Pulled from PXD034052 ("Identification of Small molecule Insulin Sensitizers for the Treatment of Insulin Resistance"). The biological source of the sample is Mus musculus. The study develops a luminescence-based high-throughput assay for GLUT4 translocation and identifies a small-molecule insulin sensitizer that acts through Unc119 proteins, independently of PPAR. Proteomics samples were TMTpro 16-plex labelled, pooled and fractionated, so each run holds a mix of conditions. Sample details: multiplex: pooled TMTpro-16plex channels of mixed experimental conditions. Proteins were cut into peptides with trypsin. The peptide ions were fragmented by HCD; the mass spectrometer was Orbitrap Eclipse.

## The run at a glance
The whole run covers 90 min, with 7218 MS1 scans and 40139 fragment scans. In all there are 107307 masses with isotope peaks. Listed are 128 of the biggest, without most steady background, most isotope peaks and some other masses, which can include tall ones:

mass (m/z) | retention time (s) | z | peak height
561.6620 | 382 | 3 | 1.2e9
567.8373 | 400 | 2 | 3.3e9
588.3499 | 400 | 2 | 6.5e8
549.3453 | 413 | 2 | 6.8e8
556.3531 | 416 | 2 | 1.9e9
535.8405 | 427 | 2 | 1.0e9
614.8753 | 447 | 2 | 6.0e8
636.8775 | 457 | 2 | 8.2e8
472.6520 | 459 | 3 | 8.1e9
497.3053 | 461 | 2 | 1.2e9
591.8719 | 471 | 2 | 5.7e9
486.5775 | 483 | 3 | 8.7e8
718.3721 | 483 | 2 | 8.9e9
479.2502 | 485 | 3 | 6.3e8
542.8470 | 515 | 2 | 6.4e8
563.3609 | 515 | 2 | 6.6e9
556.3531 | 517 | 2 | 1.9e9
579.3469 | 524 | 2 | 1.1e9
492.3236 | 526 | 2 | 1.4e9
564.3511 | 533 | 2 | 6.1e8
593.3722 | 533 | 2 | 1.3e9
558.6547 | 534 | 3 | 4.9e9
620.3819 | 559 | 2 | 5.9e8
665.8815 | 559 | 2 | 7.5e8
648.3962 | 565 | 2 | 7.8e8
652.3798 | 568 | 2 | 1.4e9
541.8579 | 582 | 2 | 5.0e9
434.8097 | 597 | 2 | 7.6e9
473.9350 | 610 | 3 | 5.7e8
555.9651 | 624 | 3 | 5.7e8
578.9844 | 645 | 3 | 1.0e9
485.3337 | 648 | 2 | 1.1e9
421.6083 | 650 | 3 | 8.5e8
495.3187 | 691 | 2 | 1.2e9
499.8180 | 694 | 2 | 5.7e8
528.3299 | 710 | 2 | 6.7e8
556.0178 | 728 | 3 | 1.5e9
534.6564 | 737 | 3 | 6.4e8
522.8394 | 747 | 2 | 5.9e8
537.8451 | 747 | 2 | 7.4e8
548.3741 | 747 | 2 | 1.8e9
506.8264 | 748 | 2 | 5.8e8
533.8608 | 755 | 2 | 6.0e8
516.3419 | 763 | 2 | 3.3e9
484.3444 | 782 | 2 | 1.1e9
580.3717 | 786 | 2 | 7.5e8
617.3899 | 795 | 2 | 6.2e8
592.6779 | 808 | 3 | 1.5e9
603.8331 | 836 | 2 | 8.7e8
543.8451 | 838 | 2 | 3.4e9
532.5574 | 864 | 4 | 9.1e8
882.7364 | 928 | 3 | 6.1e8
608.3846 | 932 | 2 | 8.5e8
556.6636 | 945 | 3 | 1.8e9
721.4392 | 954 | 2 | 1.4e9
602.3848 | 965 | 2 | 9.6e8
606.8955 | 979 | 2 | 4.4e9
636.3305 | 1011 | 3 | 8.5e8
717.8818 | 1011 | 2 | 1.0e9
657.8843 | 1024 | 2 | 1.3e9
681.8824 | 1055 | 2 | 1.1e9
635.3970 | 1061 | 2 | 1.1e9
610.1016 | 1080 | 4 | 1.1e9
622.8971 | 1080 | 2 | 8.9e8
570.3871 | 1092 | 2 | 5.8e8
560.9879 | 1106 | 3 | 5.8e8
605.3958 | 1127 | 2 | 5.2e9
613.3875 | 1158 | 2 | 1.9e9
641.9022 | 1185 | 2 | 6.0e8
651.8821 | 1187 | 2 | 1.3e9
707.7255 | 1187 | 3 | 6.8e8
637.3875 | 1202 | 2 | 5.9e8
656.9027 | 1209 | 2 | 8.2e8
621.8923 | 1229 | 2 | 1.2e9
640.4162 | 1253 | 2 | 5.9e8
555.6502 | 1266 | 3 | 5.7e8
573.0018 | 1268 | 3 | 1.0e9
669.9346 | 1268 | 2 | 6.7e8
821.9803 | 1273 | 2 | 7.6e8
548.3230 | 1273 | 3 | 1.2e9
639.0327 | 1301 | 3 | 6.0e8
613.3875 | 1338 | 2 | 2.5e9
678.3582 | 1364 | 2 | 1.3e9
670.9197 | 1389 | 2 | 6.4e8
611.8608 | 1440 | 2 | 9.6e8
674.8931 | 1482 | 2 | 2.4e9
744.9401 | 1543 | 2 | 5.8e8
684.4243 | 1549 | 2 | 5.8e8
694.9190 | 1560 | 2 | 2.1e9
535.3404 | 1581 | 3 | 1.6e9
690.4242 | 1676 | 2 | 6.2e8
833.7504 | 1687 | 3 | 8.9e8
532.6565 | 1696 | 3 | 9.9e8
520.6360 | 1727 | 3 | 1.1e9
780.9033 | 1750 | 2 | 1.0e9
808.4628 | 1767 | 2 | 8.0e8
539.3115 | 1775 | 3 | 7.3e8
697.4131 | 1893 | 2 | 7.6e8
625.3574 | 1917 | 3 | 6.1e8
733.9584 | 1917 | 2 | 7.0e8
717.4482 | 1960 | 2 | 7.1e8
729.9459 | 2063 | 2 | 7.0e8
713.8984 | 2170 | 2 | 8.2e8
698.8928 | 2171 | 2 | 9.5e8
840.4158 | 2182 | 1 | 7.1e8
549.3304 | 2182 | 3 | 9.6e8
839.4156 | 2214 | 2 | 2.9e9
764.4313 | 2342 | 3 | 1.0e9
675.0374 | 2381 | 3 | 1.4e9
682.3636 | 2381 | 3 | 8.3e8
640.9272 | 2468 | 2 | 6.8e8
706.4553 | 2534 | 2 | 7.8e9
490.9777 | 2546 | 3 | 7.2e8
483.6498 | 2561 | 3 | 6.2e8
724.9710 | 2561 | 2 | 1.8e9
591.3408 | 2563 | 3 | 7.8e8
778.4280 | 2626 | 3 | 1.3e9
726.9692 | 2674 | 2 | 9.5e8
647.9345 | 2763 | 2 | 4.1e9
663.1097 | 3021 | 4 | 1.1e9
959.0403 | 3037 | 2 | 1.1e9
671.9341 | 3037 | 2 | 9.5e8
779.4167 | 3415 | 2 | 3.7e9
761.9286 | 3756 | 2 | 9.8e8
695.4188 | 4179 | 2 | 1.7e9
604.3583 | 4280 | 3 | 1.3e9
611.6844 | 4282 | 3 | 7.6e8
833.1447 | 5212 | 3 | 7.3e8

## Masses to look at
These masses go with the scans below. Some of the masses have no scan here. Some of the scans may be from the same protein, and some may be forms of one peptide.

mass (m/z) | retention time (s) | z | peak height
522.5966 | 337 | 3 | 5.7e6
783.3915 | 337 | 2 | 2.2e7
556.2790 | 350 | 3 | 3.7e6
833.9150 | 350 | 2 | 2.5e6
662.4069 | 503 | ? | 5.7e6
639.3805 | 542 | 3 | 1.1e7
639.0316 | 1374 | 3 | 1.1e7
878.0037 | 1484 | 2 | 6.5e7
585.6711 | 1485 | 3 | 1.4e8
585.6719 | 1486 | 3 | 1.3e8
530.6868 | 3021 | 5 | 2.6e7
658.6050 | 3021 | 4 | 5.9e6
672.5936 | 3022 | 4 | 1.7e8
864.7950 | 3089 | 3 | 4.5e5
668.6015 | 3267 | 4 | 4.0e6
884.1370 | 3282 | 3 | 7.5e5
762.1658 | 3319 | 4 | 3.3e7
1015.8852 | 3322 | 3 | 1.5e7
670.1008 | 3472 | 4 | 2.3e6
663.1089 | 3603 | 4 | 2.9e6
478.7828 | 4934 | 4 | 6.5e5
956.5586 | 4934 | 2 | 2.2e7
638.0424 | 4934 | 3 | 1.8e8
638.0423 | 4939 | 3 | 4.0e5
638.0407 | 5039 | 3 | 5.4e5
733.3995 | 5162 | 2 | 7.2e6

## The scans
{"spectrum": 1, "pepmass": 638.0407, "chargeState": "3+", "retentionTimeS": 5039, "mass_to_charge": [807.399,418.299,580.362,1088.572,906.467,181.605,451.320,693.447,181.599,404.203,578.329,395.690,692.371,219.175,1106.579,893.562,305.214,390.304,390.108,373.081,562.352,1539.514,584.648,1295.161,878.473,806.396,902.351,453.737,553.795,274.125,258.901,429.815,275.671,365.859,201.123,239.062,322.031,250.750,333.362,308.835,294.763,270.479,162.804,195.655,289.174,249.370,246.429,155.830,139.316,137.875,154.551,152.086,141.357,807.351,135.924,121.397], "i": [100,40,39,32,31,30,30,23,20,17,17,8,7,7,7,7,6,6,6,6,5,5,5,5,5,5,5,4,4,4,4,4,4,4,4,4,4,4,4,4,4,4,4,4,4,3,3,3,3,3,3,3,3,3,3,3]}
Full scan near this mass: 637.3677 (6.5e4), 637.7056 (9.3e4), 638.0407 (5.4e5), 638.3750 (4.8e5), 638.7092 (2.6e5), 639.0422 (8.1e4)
Fragment matches: 451.32: y1; 580.36: y2; 693.45: y3; 893.56: y5; 418.30: b1; 578.33: b2; 692.37: b3; 807.40: b4; 906.47: b5; 1106.58: b7; 562.35: y2-H2O; 1088.57: b7-H2O; 390.30: a1; 878.47: a5; 201.12: internal LS; 390.11: internal C(+57.02)ND; 305.21: intact tag
Likeliest peptide: (+304.21)-IC(+57.02)NDVLSLLEK(+304.21) (confidence 0.99)

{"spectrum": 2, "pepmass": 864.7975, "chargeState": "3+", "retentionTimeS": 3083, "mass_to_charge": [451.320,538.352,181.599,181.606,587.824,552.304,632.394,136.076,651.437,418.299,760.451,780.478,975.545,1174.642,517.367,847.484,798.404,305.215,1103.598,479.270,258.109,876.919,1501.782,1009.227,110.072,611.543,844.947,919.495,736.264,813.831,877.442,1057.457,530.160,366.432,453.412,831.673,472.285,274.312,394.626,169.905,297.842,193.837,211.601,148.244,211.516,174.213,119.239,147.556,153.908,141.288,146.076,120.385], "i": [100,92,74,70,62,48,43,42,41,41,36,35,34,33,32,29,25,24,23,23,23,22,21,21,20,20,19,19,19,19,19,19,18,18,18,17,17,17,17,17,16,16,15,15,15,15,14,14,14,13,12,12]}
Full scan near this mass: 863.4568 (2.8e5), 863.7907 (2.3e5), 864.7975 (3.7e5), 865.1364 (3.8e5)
Fragment matches: 451.32: y1; 538.35: y2; 651.44: y3; 780.48: y4; 418.30: b1; 517.37: b2; 632.39: b3; 760.45: b4; 847.48: b5; 975.55: b6; 1103.60: b7; 1174.64: b8; 136.08: imm. Y; 305.22: intact tag
Likeliest peptide: (+304.21)-IVDQSQQAYQEAFEISK(+304.21) (confidence 0.99)

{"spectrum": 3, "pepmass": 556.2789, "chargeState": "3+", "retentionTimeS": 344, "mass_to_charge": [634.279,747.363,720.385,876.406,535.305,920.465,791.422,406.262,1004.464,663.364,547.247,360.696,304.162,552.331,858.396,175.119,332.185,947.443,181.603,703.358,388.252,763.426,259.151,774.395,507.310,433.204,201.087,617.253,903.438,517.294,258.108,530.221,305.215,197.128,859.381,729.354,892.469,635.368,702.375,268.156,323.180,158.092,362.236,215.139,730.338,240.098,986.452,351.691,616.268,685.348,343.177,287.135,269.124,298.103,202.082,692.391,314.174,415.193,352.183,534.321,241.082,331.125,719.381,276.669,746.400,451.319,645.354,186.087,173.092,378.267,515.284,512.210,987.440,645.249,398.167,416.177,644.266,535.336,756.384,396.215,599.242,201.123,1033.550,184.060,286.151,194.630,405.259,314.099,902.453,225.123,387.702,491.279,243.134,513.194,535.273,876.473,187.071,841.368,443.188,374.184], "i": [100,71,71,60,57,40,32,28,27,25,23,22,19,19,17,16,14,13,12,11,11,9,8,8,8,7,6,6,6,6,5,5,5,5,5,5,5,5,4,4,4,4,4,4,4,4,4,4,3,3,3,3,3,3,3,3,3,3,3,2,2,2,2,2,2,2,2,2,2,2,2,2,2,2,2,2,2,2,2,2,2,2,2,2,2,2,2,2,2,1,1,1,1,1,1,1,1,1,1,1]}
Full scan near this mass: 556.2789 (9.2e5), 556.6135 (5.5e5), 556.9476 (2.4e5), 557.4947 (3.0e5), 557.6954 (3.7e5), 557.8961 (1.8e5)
Fragment matches: 175.12: y1; 304.16: y2; 433.20: y3; 547.25: y4; 634.28: y5; 747.36: y6; 374.18: y6++; 876.41: y7; 947.44: y8; 1004.46: y9; 406.26: b1; 535.31: b2; 663.36: b3; 720.39: b4; 791.42: b5; 920.47: b6; 1033.55: b7; 158.09: y1-NH3; 286.15: y2-H2O; 287.14: y2-NH3; 415.19: y3-H2O; 416.18: y3-NH3; 530.22: y4-NH3; 616.27: y5-H2O; 617.25: y5-NH3; 729.35: y6-H2O; 730.34: y6-NH3; 858.40: y7-H2O; 859.38: y7-NH3; 986.45: y9-H2O; 987.44: y9-NH3; 517.29: b2-H2O; 645.35: b3-H2O; 702.38: b4-H2O; 703.36: b4-NH3; 774.40: b5-NH3; 902.45: b6-H2O; 903.44: b6-NH3; 378.27: a1; 507.31: a2; 635.37: a3; 692.39: a4; 763.43: a5; 892.47: a6; 173.09: internal AE-CO; 186.09: internal QG; 201.09: internal AE; 201.12: internal LS; 202.08: internal SN; 215.14: internal EL-CO; 225.12: internal EL-H2O; 240.10: internal EQ-H2O; 243.13: internal EL; 258.11: internal EQ; 331.13: internal SNE; 305.22: intact tag
Likeliest peptide: (+304.21)-TEQGAELSNEER (confidence 0.99)

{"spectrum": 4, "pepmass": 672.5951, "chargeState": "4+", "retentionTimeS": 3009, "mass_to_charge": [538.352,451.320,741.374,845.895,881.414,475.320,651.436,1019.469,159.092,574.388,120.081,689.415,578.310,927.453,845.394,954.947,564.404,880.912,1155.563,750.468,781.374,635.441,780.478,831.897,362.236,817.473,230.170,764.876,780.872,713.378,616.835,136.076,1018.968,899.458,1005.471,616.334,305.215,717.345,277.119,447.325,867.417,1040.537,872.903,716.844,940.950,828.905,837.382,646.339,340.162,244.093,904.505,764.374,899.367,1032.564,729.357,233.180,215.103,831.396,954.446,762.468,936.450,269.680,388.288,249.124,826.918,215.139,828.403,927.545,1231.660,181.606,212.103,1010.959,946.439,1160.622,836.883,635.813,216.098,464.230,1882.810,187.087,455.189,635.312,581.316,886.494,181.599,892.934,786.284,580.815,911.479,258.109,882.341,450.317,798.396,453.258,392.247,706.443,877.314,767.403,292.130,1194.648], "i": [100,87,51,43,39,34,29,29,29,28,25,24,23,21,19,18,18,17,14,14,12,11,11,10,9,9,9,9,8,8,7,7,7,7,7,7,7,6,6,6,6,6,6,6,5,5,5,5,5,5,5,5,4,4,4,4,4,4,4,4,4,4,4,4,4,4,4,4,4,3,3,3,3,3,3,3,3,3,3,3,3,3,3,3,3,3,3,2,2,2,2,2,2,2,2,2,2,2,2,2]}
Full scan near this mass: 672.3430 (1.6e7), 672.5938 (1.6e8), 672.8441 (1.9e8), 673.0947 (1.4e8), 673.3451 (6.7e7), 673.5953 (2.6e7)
Against scan 2, the neutral mass is about 94.98 Da heavier. The peaks in common include that scan's y1, y2, y3 and y4.
Fragment matches: 451.32: y1; 538.35: y2; 269.68: y2++; 651.44: y3; 780.48: y4; 927.55: y5; 764.37: y10++; 828.40: y11++; 362.24: b1; 475.32: b2; 574.39: b3; 689.42: b4; 817.47: b5; 904.51: b6; 1032.56: b7; 1160.62: b8; 1231.66: b9; 762.47: y4-H2O; 886.49: b6-H2O; 447.33: a2; 215.10: internal VD; 216.10: internal QS; 244.09: internal DQ; 249.12: internal FE-CO; 277.12: internal FE; 292.13: internal YQ; 120.08: imm. F; 136.08: imm. Y; 305.22: intact tag; 828.91: y11++ isotope
Likeliest peptide: (+304.21)-GIVDQSQQAYQEAFEISK(+304.21), carrying a potassium ion in place of a proton (+37.956 Da) at an undetermined site (confidence 0.90)

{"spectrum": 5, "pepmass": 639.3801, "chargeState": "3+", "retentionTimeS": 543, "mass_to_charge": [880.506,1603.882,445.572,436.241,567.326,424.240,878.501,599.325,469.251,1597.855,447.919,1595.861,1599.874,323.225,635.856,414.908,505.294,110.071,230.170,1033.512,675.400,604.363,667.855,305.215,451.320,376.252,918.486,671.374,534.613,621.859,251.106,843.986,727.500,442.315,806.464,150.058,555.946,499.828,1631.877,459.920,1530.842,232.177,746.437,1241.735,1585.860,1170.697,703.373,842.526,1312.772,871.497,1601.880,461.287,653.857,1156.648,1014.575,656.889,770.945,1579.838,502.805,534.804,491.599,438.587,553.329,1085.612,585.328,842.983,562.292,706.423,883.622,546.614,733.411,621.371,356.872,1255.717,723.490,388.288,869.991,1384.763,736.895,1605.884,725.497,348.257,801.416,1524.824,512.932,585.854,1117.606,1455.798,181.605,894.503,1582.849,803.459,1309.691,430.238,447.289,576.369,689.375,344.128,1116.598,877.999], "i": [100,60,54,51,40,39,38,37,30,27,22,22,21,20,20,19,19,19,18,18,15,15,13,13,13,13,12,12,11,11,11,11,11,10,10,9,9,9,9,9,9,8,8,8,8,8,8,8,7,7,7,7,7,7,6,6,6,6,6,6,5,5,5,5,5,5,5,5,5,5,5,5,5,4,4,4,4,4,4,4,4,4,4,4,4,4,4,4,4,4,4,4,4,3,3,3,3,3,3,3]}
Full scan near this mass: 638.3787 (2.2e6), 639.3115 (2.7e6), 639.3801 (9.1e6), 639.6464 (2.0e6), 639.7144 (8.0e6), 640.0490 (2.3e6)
Fragment matches: 451.32: y1; 883.62: y2; 442.32: y2++; 499.83: y3++; 1170.70: y5; 585.85: y5++; 1241.74: y6; 621.37: y6++; 1312.77: y7; 656.89: y7++; 706.42: y8++; 770.95: y9++; 376.25: b1; 505.29: b2; 604.36: b3; 675.40: b4; 746.44: b5; 803.46: b6; 918.49: b7; 1033.51: b8; 733.41: b9++; 348.26: a1; 576.37: a3; 305.22: intact tag
Likeliest peptide: (+304.21)-AEVAAGDDK(+304.21)K(+304.21) (confidence 0.99)

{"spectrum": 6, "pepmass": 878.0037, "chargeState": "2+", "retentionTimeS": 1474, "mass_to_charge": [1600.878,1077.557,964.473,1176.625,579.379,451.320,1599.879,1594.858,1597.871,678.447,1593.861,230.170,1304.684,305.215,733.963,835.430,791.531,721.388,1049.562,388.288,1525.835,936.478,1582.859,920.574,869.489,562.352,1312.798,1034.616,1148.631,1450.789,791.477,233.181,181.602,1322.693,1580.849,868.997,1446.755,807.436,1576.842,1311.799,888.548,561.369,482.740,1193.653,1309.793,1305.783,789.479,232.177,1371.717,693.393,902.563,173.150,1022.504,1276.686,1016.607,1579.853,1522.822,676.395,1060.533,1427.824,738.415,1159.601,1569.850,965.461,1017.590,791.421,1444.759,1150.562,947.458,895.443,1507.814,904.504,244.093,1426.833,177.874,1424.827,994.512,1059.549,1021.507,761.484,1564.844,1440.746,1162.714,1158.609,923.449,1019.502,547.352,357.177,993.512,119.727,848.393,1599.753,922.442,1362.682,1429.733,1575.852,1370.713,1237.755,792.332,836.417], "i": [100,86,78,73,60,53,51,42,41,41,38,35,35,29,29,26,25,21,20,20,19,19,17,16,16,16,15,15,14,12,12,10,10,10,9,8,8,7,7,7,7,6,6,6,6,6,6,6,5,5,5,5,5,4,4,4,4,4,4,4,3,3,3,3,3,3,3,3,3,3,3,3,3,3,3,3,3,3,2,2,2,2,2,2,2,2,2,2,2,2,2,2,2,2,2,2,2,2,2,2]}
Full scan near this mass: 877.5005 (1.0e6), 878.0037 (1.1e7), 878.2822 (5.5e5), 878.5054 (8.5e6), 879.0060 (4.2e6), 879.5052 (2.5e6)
Fragment matches: 451.32: y1; 579.38: y2; 678.45: y3; 791.53: y4; 920.57: y5; 1034.62: y6; 733.96: y7++; 791.48: y8++; 721.39: b3; 835.43: b4; 964.47: b5; 482.74: b5++; 1077.56: b6; 1176.63: b7; 1304.68: b8; 561.37: y2-H2O; 562.35: y2-NH3; 902.56: y5-H2O; 1016.61: y6-H2O; 1017.59: y6-NH3; 1059.55: b6-H2O; 1060.53: b6-NH3; 1158.61: b7-H2O; 1159.60: b7-NH3; 693.39: a3; 807.44: a4; 936.48: a5; 1049.56: a6; 1148.63: a7; 1276.69: a8; 869.00: prec-H2O++; 869.49: prec-NH3++; 244.09: internal NE; 357.18: internal NEL; 547.35: internal K(+304.21)N; 676.40: internal K(+304.21)NE; 789.48: internal K(+304.21)NEL; 791.42: internal DK(+304.21)NE; 305.22: intact tag
Likeliest peptide: (+42.01)-MDK(+304.21)NELVQK(+304.21) (confidence 0.99)

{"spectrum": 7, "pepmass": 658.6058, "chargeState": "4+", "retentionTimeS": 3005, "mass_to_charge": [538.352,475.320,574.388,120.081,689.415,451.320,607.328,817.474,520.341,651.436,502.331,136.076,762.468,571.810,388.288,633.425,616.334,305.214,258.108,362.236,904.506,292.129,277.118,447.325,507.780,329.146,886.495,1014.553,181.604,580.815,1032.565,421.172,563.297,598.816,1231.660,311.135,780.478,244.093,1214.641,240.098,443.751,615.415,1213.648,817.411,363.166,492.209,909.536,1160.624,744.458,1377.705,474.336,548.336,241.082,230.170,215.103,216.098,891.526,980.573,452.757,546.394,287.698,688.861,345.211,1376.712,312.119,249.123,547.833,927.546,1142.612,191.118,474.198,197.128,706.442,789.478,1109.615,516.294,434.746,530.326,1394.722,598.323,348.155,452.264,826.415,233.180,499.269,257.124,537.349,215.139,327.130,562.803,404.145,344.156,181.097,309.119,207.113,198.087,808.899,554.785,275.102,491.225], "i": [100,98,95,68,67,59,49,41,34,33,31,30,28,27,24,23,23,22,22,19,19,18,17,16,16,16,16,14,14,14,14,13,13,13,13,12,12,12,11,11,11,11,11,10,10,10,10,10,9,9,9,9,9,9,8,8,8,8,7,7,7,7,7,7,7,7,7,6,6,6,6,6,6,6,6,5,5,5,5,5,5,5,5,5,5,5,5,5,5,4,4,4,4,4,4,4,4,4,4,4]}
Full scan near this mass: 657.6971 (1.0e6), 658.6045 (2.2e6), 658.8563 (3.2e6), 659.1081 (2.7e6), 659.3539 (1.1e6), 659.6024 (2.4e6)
Fragment matches: nothing assigned
Likeliest peptide: no confident match

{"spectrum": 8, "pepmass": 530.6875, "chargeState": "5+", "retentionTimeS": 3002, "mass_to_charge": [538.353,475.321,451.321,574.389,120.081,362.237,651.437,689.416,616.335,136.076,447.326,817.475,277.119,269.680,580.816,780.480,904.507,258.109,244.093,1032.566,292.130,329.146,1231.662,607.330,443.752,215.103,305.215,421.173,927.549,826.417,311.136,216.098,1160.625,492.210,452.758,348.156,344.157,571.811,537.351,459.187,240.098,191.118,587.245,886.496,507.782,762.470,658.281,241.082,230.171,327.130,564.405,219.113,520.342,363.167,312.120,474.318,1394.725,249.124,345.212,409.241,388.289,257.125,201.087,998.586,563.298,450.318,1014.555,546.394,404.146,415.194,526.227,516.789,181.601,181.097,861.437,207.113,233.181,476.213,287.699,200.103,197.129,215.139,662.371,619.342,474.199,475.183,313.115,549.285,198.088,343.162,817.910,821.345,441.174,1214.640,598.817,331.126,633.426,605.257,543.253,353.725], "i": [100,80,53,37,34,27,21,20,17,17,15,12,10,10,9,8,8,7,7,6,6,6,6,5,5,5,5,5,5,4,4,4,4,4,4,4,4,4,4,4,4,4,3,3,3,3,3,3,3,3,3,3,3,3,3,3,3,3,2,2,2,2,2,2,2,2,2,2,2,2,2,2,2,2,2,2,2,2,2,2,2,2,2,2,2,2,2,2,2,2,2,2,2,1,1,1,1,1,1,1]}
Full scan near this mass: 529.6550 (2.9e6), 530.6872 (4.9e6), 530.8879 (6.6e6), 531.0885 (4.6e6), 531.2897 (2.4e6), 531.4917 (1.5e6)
Compared with scan 4, the neutral mass is about 37.95 Da lighter. Shared peaks include scan 4's b8, b9, y1, y2, y2++, y3, y4 and y5.
Fragment matches: 451.32: y1; 538.35: y2; 269.68: y2++; 651.44: y3; 780.48: y4; 927.55: y5; 998.59: y6; 362.24: b1; 475.32: b2; 574.39: b3; 689.42: b4; 817.48: b5; 904.51: b6; 1032.57: b7; 1160.63: b8; 1231.66: b9; 1394.73: b10; 520.34: y2-H2O; 633.43: y3-H2O; 762.47: y4-H2O; 619.34: y8-H2O++; 886.50: b6-H2O; 1014.56: b7-H2O; 1214.64: b9-NH3; 447.33: a2; 546.39: a3; 191.12: internal AF-CO; 198.09: internal QS-H2O; 200.10: internal QA; 201.09: internal EA; 215.10: internal VD; 216.10: internal QS; 219.11: internal AF; 240.10: internal QE-H2O; 244.09: internal DQ; 249.12: internal FE-CO; 257.13: internal QQ; 258.11: internal QE; 277.12: internal FE; 292.13: internal YQ; 311.14: internal QEA-H2O; 313.12: internal DQS-H2O; 329.15: internal QEA; 331.13: internal DQS; 343.16: internal VDQ; 344.16: internal QSQ; 348.16: internal EAF; 363.17: internal QAY; 415.19: internal SQQA; 421.17: internal YQE; 459.19: internal DQSQ; 476.21: internal QEAF; 492.21: internal AYQE; 120.08: imm. F; 136.08: imm. Y; 305.22: intact tag
Likeliest peptide: (+304.21)-GIVDQSQQAYQEAFEISK(+304.21) (confidence 0.99)

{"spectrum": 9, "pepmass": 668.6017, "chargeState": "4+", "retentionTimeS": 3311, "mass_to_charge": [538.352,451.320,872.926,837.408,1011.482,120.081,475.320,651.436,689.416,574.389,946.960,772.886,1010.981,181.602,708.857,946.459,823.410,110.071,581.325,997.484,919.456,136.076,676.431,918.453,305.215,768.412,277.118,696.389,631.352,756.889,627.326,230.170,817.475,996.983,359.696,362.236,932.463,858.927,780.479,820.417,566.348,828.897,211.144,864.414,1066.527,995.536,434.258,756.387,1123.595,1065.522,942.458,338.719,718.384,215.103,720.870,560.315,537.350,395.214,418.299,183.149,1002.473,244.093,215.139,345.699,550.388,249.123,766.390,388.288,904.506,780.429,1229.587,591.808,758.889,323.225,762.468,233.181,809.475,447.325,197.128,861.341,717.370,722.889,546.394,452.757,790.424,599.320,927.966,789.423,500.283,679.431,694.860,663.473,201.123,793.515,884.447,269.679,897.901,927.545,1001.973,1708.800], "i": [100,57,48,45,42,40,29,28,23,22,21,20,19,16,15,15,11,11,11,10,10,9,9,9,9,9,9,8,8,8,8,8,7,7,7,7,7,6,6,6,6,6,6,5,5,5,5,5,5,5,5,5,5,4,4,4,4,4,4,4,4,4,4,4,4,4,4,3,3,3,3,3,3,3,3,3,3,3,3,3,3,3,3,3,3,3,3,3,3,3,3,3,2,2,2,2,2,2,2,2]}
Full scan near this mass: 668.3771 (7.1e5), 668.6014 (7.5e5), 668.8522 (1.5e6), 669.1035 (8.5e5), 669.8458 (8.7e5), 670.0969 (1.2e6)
Relative to scan 8, the neutral mass is about 21.98 Da heavier. The peaks in common include that scan's b5, b6, y1, y2, y2++, y3, y4 and y5.
Fragment matches: 451.32: y1; 538.35: y2; 269.68: y2++; 651.44: y3; 780.48: y4; 927.55: y5; 720.87: y9++; 756.39: y10++; 820.42: y11++; 884.45: y12++; 927.97: y13++; 362.24: b1; 475.32: b2; 574.39: b3; 689.42: b4; 817.48: b5; 904.51: b6; 762.47: y4-H2O; 919.46: y13-NH3++; 447.33: a2; 546.39: a3; 120.08: imm. F; 136.08: imm. Y; 305.22: intact tag; 756.89: y10++ isotope
Likeliest peptide: (+304.21)-GIVDQSQQAYQEAFEISK(+304.21) + a sodium ion in place of a proton (+21.982 Da) (site open) (confidence 0.90)

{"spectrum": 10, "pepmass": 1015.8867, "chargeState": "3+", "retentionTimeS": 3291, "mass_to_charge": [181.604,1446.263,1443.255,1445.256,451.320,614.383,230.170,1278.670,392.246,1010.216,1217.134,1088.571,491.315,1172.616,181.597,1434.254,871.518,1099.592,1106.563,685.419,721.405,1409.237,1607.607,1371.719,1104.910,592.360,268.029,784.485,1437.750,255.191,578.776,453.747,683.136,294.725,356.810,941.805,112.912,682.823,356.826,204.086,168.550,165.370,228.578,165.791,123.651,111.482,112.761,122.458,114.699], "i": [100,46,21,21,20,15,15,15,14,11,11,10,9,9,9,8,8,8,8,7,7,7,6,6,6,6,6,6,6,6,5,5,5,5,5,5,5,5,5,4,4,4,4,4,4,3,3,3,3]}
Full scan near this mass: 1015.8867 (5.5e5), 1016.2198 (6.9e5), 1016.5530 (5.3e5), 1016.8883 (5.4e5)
Fragment matches: 451.32: y1; 614.38: y2; 685.42: y3; 784.49: y4; 871.52: y5; 392.25: b1; 491.32: b2; 592.36: b3; 721.41: b4; 1106.56: b8
Likeliest peptide: (+304.21)-SVTEQGAELSNEERNLLSVAYK(+304.21) (confidence 0.90)

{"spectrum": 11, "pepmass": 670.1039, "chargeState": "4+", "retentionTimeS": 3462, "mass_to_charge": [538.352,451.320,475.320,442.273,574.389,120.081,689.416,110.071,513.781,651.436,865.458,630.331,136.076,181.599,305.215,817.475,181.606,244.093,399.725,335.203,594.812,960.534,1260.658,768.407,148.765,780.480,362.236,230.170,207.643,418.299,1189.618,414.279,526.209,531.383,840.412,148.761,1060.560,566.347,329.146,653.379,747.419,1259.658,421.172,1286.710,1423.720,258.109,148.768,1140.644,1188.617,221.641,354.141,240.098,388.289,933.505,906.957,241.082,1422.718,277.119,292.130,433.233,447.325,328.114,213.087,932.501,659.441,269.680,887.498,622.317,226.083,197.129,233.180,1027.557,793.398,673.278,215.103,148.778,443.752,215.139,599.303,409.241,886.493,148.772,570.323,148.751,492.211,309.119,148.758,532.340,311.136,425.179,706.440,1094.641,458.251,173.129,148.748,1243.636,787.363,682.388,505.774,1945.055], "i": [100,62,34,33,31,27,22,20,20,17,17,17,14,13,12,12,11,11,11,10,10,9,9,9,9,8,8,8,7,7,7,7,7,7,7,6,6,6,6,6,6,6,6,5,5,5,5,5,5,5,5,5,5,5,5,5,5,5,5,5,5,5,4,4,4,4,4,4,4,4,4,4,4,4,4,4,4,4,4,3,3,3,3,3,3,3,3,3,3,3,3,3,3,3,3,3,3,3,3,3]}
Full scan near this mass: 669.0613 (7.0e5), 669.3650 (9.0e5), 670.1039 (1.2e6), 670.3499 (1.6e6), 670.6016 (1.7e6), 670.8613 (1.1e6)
Relative to scan 8, this peptide measures about 27.99 Da heavier. The peaks in common include scan 8's b3, b4, b5, y1, y2, y2++, y3 and y4. Moved by the same mass: scan 8's b6 to 932.50, b7 to 1060.56, b8 to 1188.62, b9 to 1259.66, b10 to 1422.72.
Fragment matches: 451.32: y1; 538.35: y2; 269.68: y2++; 651.44: y3; 780.48: y4; 362.24: b1; 475.32: b2; 574.39: b3; 689.42: b4; 817.48: b5; 932.50: b6; 1060.56: b7; 1188.62: b8; 1259.66: b9; 1422.72: b10; 447.33: a2; 215.10: internal VD; 240.10: internal QE-H2O; 244.09: internal DQ; 258.11: internal QE; 277.12: internal FE; 292.13: internal YQ; 311.14: internal QEA-H2O; 329.15: internal QEA; 421.17: internal YQE; 492.21: internal AYQE; 120.08: imm. F; 136.08: imm. Y; 305.22: intact tag; 1189.62: b8 isotope; 1423.72: b10 isotope
Likeliest peptide: (+304.21)-GIVDQS(+27.99)QQAYQEAFEISK(+304.21) (confidence 0.90)

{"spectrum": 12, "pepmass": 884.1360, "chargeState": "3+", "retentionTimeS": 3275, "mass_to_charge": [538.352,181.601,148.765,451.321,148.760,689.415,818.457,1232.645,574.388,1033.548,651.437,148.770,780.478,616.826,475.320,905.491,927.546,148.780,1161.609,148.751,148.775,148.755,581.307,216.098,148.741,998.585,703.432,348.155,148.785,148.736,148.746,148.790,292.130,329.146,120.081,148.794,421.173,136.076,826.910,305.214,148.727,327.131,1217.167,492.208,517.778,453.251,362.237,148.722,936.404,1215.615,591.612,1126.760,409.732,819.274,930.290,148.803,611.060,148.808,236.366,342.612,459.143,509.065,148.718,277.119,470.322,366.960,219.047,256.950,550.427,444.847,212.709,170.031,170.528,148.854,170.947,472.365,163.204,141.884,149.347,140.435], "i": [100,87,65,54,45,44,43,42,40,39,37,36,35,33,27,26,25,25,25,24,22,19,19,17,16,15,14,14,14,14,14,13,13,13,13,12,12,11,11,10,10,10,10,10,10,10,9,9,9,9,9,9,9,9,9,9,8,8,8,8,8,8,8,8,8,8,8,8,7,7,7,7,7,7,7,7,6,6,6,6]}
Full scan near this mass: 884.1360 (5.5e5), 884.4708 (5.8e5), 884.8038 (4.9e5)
Compared with scan 8, this peptide measures about 0.99 Da heavier. Shared peaks include scan 8's b3, b4, y1, y2, y3, y4, y5 and y6. Shifted by that mass: that scan's b5 to 818.46, b6 to 905.49, b7 to 1033.55, b8 to 1161.61, b9 to 1232.65.
Fragment matches: 451.32: y1; 538.35: y2; 651.44: y3; 780.48: y4; 927.55: y5; 998.59: y6; 362.24: b1; 475.32: b2; 574.39: b3; 689.42: b4; 818.46: b5; 905.49: b6; 1033.55: b7; 1161.61: b8; 1232.65: b9; 1215.62: b9-NH3; 216.10: internal SQ; 277.12: internal FE; 292.13: internal YQ; 329.15: internal QEA; 348.16: internal EAF; 421.17: internal YQE; 492.21: internal AYQE; 120.08: imm. F; 136.08: imm. Y; 305.21: intact tag
Likeliest peptide: (+304.21)-GIVDQ(+0.98)SQQAYQEAFEISK(+304.21) (confidence 0.99)

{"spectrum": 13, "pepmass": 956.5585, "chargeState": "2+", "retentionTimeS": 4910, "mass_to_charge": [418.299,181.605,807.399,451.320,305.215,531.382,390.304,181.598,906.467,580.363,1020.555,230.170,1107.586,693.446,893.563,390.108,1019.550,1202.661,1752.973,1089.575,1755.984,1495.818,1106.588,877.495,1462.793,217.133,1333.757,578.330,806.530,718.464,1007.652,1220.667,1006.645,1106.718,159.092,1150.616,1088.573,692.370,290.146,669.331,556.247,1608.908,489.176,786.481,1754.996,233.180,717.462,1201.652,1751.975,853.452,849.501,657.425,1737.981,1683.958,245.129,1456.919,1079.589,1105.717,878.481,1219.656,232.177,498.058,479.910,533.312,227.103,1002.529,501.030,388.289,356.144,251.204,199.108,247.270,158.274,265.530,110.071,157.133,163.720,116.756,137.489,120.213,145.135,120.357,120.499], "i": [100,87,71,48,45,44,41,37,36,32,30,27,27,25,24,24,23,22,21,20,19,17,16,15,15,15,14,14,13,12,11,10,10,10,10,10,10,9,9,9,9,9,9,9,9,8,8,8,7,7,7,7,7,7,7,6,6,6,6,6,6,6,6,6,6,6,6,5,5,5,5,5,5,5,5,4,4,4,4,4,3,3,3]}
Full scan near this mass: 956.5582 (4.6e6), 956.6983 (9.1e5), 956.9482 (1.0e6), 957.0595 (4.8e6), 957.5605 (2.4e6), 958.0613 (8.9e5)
The same neutral mass as scan 1, at another charge, but 2 min earlier. Recurring here: scan 1's b3, b4, b5, b7, y1, y2, y3 and y5.
Fragment matches: 451.32: y1; 580.36: y2; 693.45: y3; 806.53: y4; 893.56: y5; 1006.65: y6; 1105.72: y7; 418.30: b1; 578.33: b2; 692.37: b3; 807.40: b4; 906.47: b5; 1019.55: b6; 1106.59: b7; 1002.53: b6-NH3; 1088.57: b7-H2O; 1201.65: b8-H2O; 390.30: a1; 390.11: internal C(+57.02)ND; 489.18: internal C(+57.02)NDV; 305.22: intact tag; 1007.65: y6 isotope
Likeliest peptide: (+304.21)-IC(+57.02)NDVLSLLEK(+304.21) (confidence 0.99)

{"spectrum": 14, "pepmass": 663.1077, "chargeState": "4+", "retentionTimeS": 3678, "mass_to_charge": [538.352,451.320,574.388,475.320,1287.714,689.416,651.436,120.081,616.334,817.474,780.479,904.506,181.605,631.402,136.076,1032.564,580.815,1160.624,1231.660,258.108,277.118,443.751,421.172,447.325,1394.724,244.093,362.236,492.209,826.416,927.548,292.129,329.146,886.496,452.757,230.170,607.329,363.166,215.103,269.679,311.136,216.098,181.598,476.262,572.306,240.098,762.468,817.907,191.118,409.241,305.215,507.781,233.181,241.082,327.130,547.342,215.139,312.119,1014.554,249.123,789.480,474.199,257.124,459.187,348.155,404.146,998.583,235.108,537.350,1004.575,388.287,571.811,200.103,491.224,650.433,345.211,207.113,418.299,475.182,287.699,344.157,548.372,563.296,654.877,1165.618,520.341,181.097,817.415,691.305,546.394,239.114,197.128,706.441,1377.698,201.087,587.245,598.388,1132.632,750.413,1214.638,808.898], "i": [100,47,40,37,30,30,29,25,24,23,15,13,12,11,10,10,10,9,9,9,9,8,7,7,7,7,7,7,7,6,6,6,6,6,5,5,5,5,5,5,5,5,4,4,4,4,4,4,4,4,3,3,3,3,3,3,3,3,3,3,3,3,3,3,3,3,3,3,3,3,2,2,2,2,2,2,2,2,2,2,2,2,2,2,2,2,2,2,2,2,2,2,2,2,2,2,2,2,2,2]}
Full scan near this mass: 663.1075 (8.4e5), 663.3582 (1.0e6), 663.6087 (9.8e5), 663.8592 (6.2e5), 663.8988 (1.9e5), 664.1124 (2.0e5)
Same neutral mass as scan 8, at another charge, but 11 min later. The peaks in common include that scan's b10, y1, y2, y2++, y3, y4, y5 and y6.
Fragment matches: 451.32: y1; 538.35: y2; 269.68: y2++; 651.44: y3; 780.48: y4; 927.55: y5; 998.58: y6; 362.24: b1; 475.32: b2; 574.39: b3; 689.42: b4; 817.47: b5; 904.51: b6; 1032.56: b7; 1160.62: b8; 1231.66: b9; 1394.72: b10; 520.34: y2-H2O; 762.47: y4-H2O; 886.50: b6-H2O; 1014.55: b7-H2O; 1214.64: b9-NH3; 1377.70: b10-NH3; 447.33: a2; 546.39: a3; 789.48: a5; 1004.58: a7; 1132.63: a8; 200.10: internal QA; 201.09: internal EA; 207.11: internal AY-CO; 215.10: internal VD; 216.10: internal QS; 235.11: internal AY; 240.10: internal QE-H2O; 244.09: internal DQ; 249.12: internal FE-CO; 257.12: internal QQ; 258.11: internal QE; 277.12: internal FE; 292.13: internal YQ; 311.14: internal QEA-H2O; 329.15: internal QEA; 344.16: internal QSQ; 348.16: internal EAF; 363.17: internal QAY; 421.17: internal YQE; 459.19: internal DQSQ; 491.22: internal QQAY; 492.21: internal AYQE; 120.08: imm. F; 136.08: imm. Y; 305.22: intact tag
Likeliest peptide: (+304.21)-GIVDQSQQAYQEAFEISK(+304.21) (confidence 0.99)

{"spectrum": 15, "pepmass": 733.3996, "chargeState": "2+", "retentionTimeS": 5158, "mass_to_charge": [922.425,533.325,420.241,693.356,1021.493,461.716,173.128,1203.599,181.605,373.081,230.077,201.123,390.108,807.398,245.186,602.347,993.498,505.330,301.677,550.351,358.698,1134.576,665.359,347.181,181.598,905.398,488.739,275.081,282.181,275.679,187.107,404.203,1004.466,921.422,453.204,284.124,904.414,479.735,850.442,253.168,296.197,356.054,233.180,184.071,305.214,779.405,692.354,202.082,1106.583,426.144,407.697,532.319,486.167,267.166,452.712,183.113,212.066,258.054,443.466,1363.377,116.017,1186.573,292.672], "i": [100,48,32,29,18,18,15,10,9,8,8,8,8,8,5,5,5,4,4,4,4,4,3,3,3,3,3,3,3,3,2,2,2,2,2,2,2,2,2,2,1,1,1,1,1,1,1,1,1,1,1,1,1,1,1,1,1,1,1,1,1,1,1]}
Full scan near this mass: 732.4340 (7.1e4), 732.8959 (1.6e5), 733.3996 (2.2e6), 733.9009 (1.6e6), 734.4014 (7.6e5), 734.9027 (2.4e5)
Fragment matches: 245.19: y2; 420.24: b1; 533.33: b2; 693.36: b3; 807.40: b4; 922.43: b5; 1021.49: b6; 1134.58: b7; 904.41: b5-H2O; 905.40: b5-NH3; 1004.47: b6-NH3; 1203.60: b8-H2O; 505.33: a2; 665.36: a3; 779.41: a4; 993.50: a6; 1106.58: a7; 173.13: internal LS-CO; 183.11: internal LS-H2O; 201.12: internal LS; 202.08: internal ND-CO; 230.08: internal ND; 275.08: internal C(+57.02)N; 390.11: internal C(+57.02)ND; 305.21: intact tag
Likeliest peptide: (+304.21)-DIC(+57.02)NDVLSLL (confidence 0.99)

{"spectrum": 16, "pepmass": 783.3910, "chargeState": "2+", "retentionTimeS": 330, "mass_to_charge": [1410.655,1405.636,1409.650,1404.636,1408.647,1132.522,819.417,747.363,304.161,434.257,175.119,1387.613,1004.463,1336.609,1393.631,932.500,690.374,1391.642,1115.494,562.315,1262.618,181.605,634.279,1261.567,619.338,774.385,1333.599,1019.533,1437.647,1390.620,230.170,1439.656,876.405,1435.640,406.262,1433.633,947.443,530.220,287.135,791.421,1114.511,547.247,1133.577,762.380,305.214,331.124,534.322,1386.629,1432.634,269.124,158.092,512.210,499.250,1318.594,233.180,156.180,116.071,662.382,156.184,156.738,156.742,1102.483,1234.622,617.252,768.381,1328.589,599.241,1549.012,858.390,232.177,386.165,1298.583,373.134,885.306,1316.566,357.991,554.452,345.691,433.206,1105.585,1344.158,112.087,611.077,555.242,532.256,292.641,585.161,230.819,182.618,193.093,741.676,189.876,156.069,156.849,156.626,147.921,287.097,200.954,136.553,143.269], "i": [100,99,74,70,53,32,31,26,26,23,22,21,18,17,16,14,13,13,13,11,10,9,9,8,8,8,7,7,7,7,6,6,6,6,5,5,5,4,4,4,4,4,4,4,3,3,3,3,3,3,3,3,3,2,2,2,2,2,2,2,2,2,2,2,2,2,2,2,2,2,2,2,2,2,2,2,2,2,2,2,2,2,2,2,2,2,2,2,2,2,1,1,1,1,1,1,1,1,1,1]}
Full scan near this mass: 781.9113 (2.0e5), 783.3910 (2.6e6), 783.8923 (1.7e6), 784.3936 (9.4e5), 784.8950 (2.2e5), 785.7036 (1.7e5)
Against scan 3, this peptide measures about 101.05 Da lighter. The peaks in common include that scan's y2, y3, y4, y5, y6, y7, y8 and y9. Shifted by that mass: that scan's b2 to 434.26 (b1 here), b3 to 562.32 (b2 here), b4 to 619.34 (b3 here), b5 to 690.37 (b4 here), b6 to 819.42 (b5 here).
Fragment matches: 175.12: y1; 304.16: y2; 433.21: y3; 547.25: y4; 634.28: y5; 747.36: y6; 876.41: y7; 947.44: y8; 1004.46: y9; 1132.52: y10; 434.26: b1; 562.32: b2; 619.34: b3; 690.37: b4; 819.42: b5; 932.50: b6; 1019.53: b7; 1133.58: b8; 1262.62: b9; 158.09: y1-NH3; 287.14: y2-NH3; 530.22: y4-NH3; 617.25: y5-NH3; 858.39: y7-H2O; 1114.51: y10-H2O; 1115.49: y10-NH3; 406.26: a1; 534.32: a2; 662.38: a4; 791.42: a5; 1105.59: a8; 1234.62: a9; 774.39: prec-H2O++; 331.12: internal SNE; 373.13: internal NEE; 386.17: internal QGAE; 112.09: imm. R-NH3; 305.21: intact tag
Likeliest peptide: (+304.21)-EQGAELSNEER (confidence 0.99)

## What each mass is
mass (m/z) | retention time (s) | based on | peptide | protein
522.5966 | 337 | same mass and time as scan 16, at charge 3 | (+304.21)-EQGAELSNEER | Ywhaz (or a close relative)
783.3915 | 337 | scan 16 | (+304.21)-EQGAELSNEER | Ywhaz (or a close relative)
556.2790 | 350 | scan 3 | (+304.21)-TEQGAELSNEER | Ywhaz (or a close relative)
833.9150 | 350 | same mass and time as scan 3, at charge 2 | (+304.21)-TEQGAELSNEER | Ywhaz (or a close relative)
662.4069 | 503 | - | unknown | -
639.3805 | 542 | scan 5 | (+304.21)-AEVAAGDDK(+304.21)K(+304.21) | Ywhaz
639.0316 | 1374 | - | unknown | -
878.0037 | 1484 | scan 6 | (+42.01)-MDK(+304.21)NELVQK(+304.21) | Ywhaz
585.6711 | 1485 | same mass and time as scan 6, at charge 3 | (+42.01)-MDK(+304.21)NELVQK(+304.21) | Ywhaz
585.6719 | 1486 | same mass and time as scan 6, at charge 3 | (+42.01)-MDK(+304.21)NELVQK(+304.21) | Ywhaz
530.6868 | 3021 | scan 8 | (+304.21)-GIVDQSQQAYQEAFEISK(+304.21) | Ywhaz
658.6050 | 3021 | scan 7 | unknown | -
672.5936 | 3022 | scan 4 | (+304.21)-GIVDQSQQAYQEAFEISK(+304.21) plus a potassium ion in place of a proton (+37.956 Da), site not determined | Ywhaz
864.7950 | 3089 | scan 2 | (+304.21)-IVDQSQQAYQEAFEISK(+304.21) | Ywhaz
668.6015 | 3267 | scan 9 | (+304.21)-GIVDQSQQAYQEAFEISK(+304.21) with a sodium ion in place of a proton (+21.982 Da) (unlocalised) | Ywhaz
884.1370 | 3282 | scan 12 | (+304.21)-GIVDQ(+0.98)SQQAYQEAFEISK(+304.21) | Ywhaz
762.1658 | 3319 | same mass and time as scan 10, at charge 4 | (+304.21)-SVTEQGAELSNEERNLLSVAYK(+304.21) | Ywhaz
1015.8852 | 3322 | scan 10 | (+304.21)-SVTEQGAELSNEERNLLSVAYK(+304.21) | Ywhaz
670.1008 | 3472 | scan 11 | (+304.21)-GIVDQS(+27.99)QQAYQEAFEISK(+304.21) | Ywhaz
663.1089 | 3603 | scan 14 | (+304.21)-GIVDQSQQAYQEAFEISK(+304.21) | Ywhaz
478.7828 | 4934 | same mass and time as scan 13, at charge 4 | (+304.21)-IC(+57.02)NDVLSLLEK(+304.21) | Ywhaz
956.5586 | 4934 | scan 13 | (+304.21)-IC(+57.02)NDVLSLLEK(+304.21) | Ywhaz
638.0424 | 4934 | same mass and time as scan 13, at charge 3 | (+304.21)-IC(+57.02)NDVLSLLEK(+304.21) | Ywhaz
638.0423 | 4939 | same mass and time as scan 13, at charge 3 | (+304.21)-IC(+57.02)NDVLSLLEK(+304.21) | Ywhaz
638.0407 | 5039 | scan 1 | (+304.21)-IC(+57.02)NDVLSLLEK(+304.21) | Ywhaz
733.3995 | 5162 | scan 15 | (+304.21)-DIC(+57.02)NDVLSLL | Ywhaz

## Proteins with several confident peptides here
- Scans 1, 2, 3, 4, 5, 6, 8, 9, 10, 11, 12, 13, 14, 15 and 16: 9 peptides of 14-3-3 protein zeta/delta (Ywhaz, P63101). These scans cover residues 1-9, 28-49, 92-103 and 130-157 of its 245 residues. 2 of the peptides could also come from a close relative.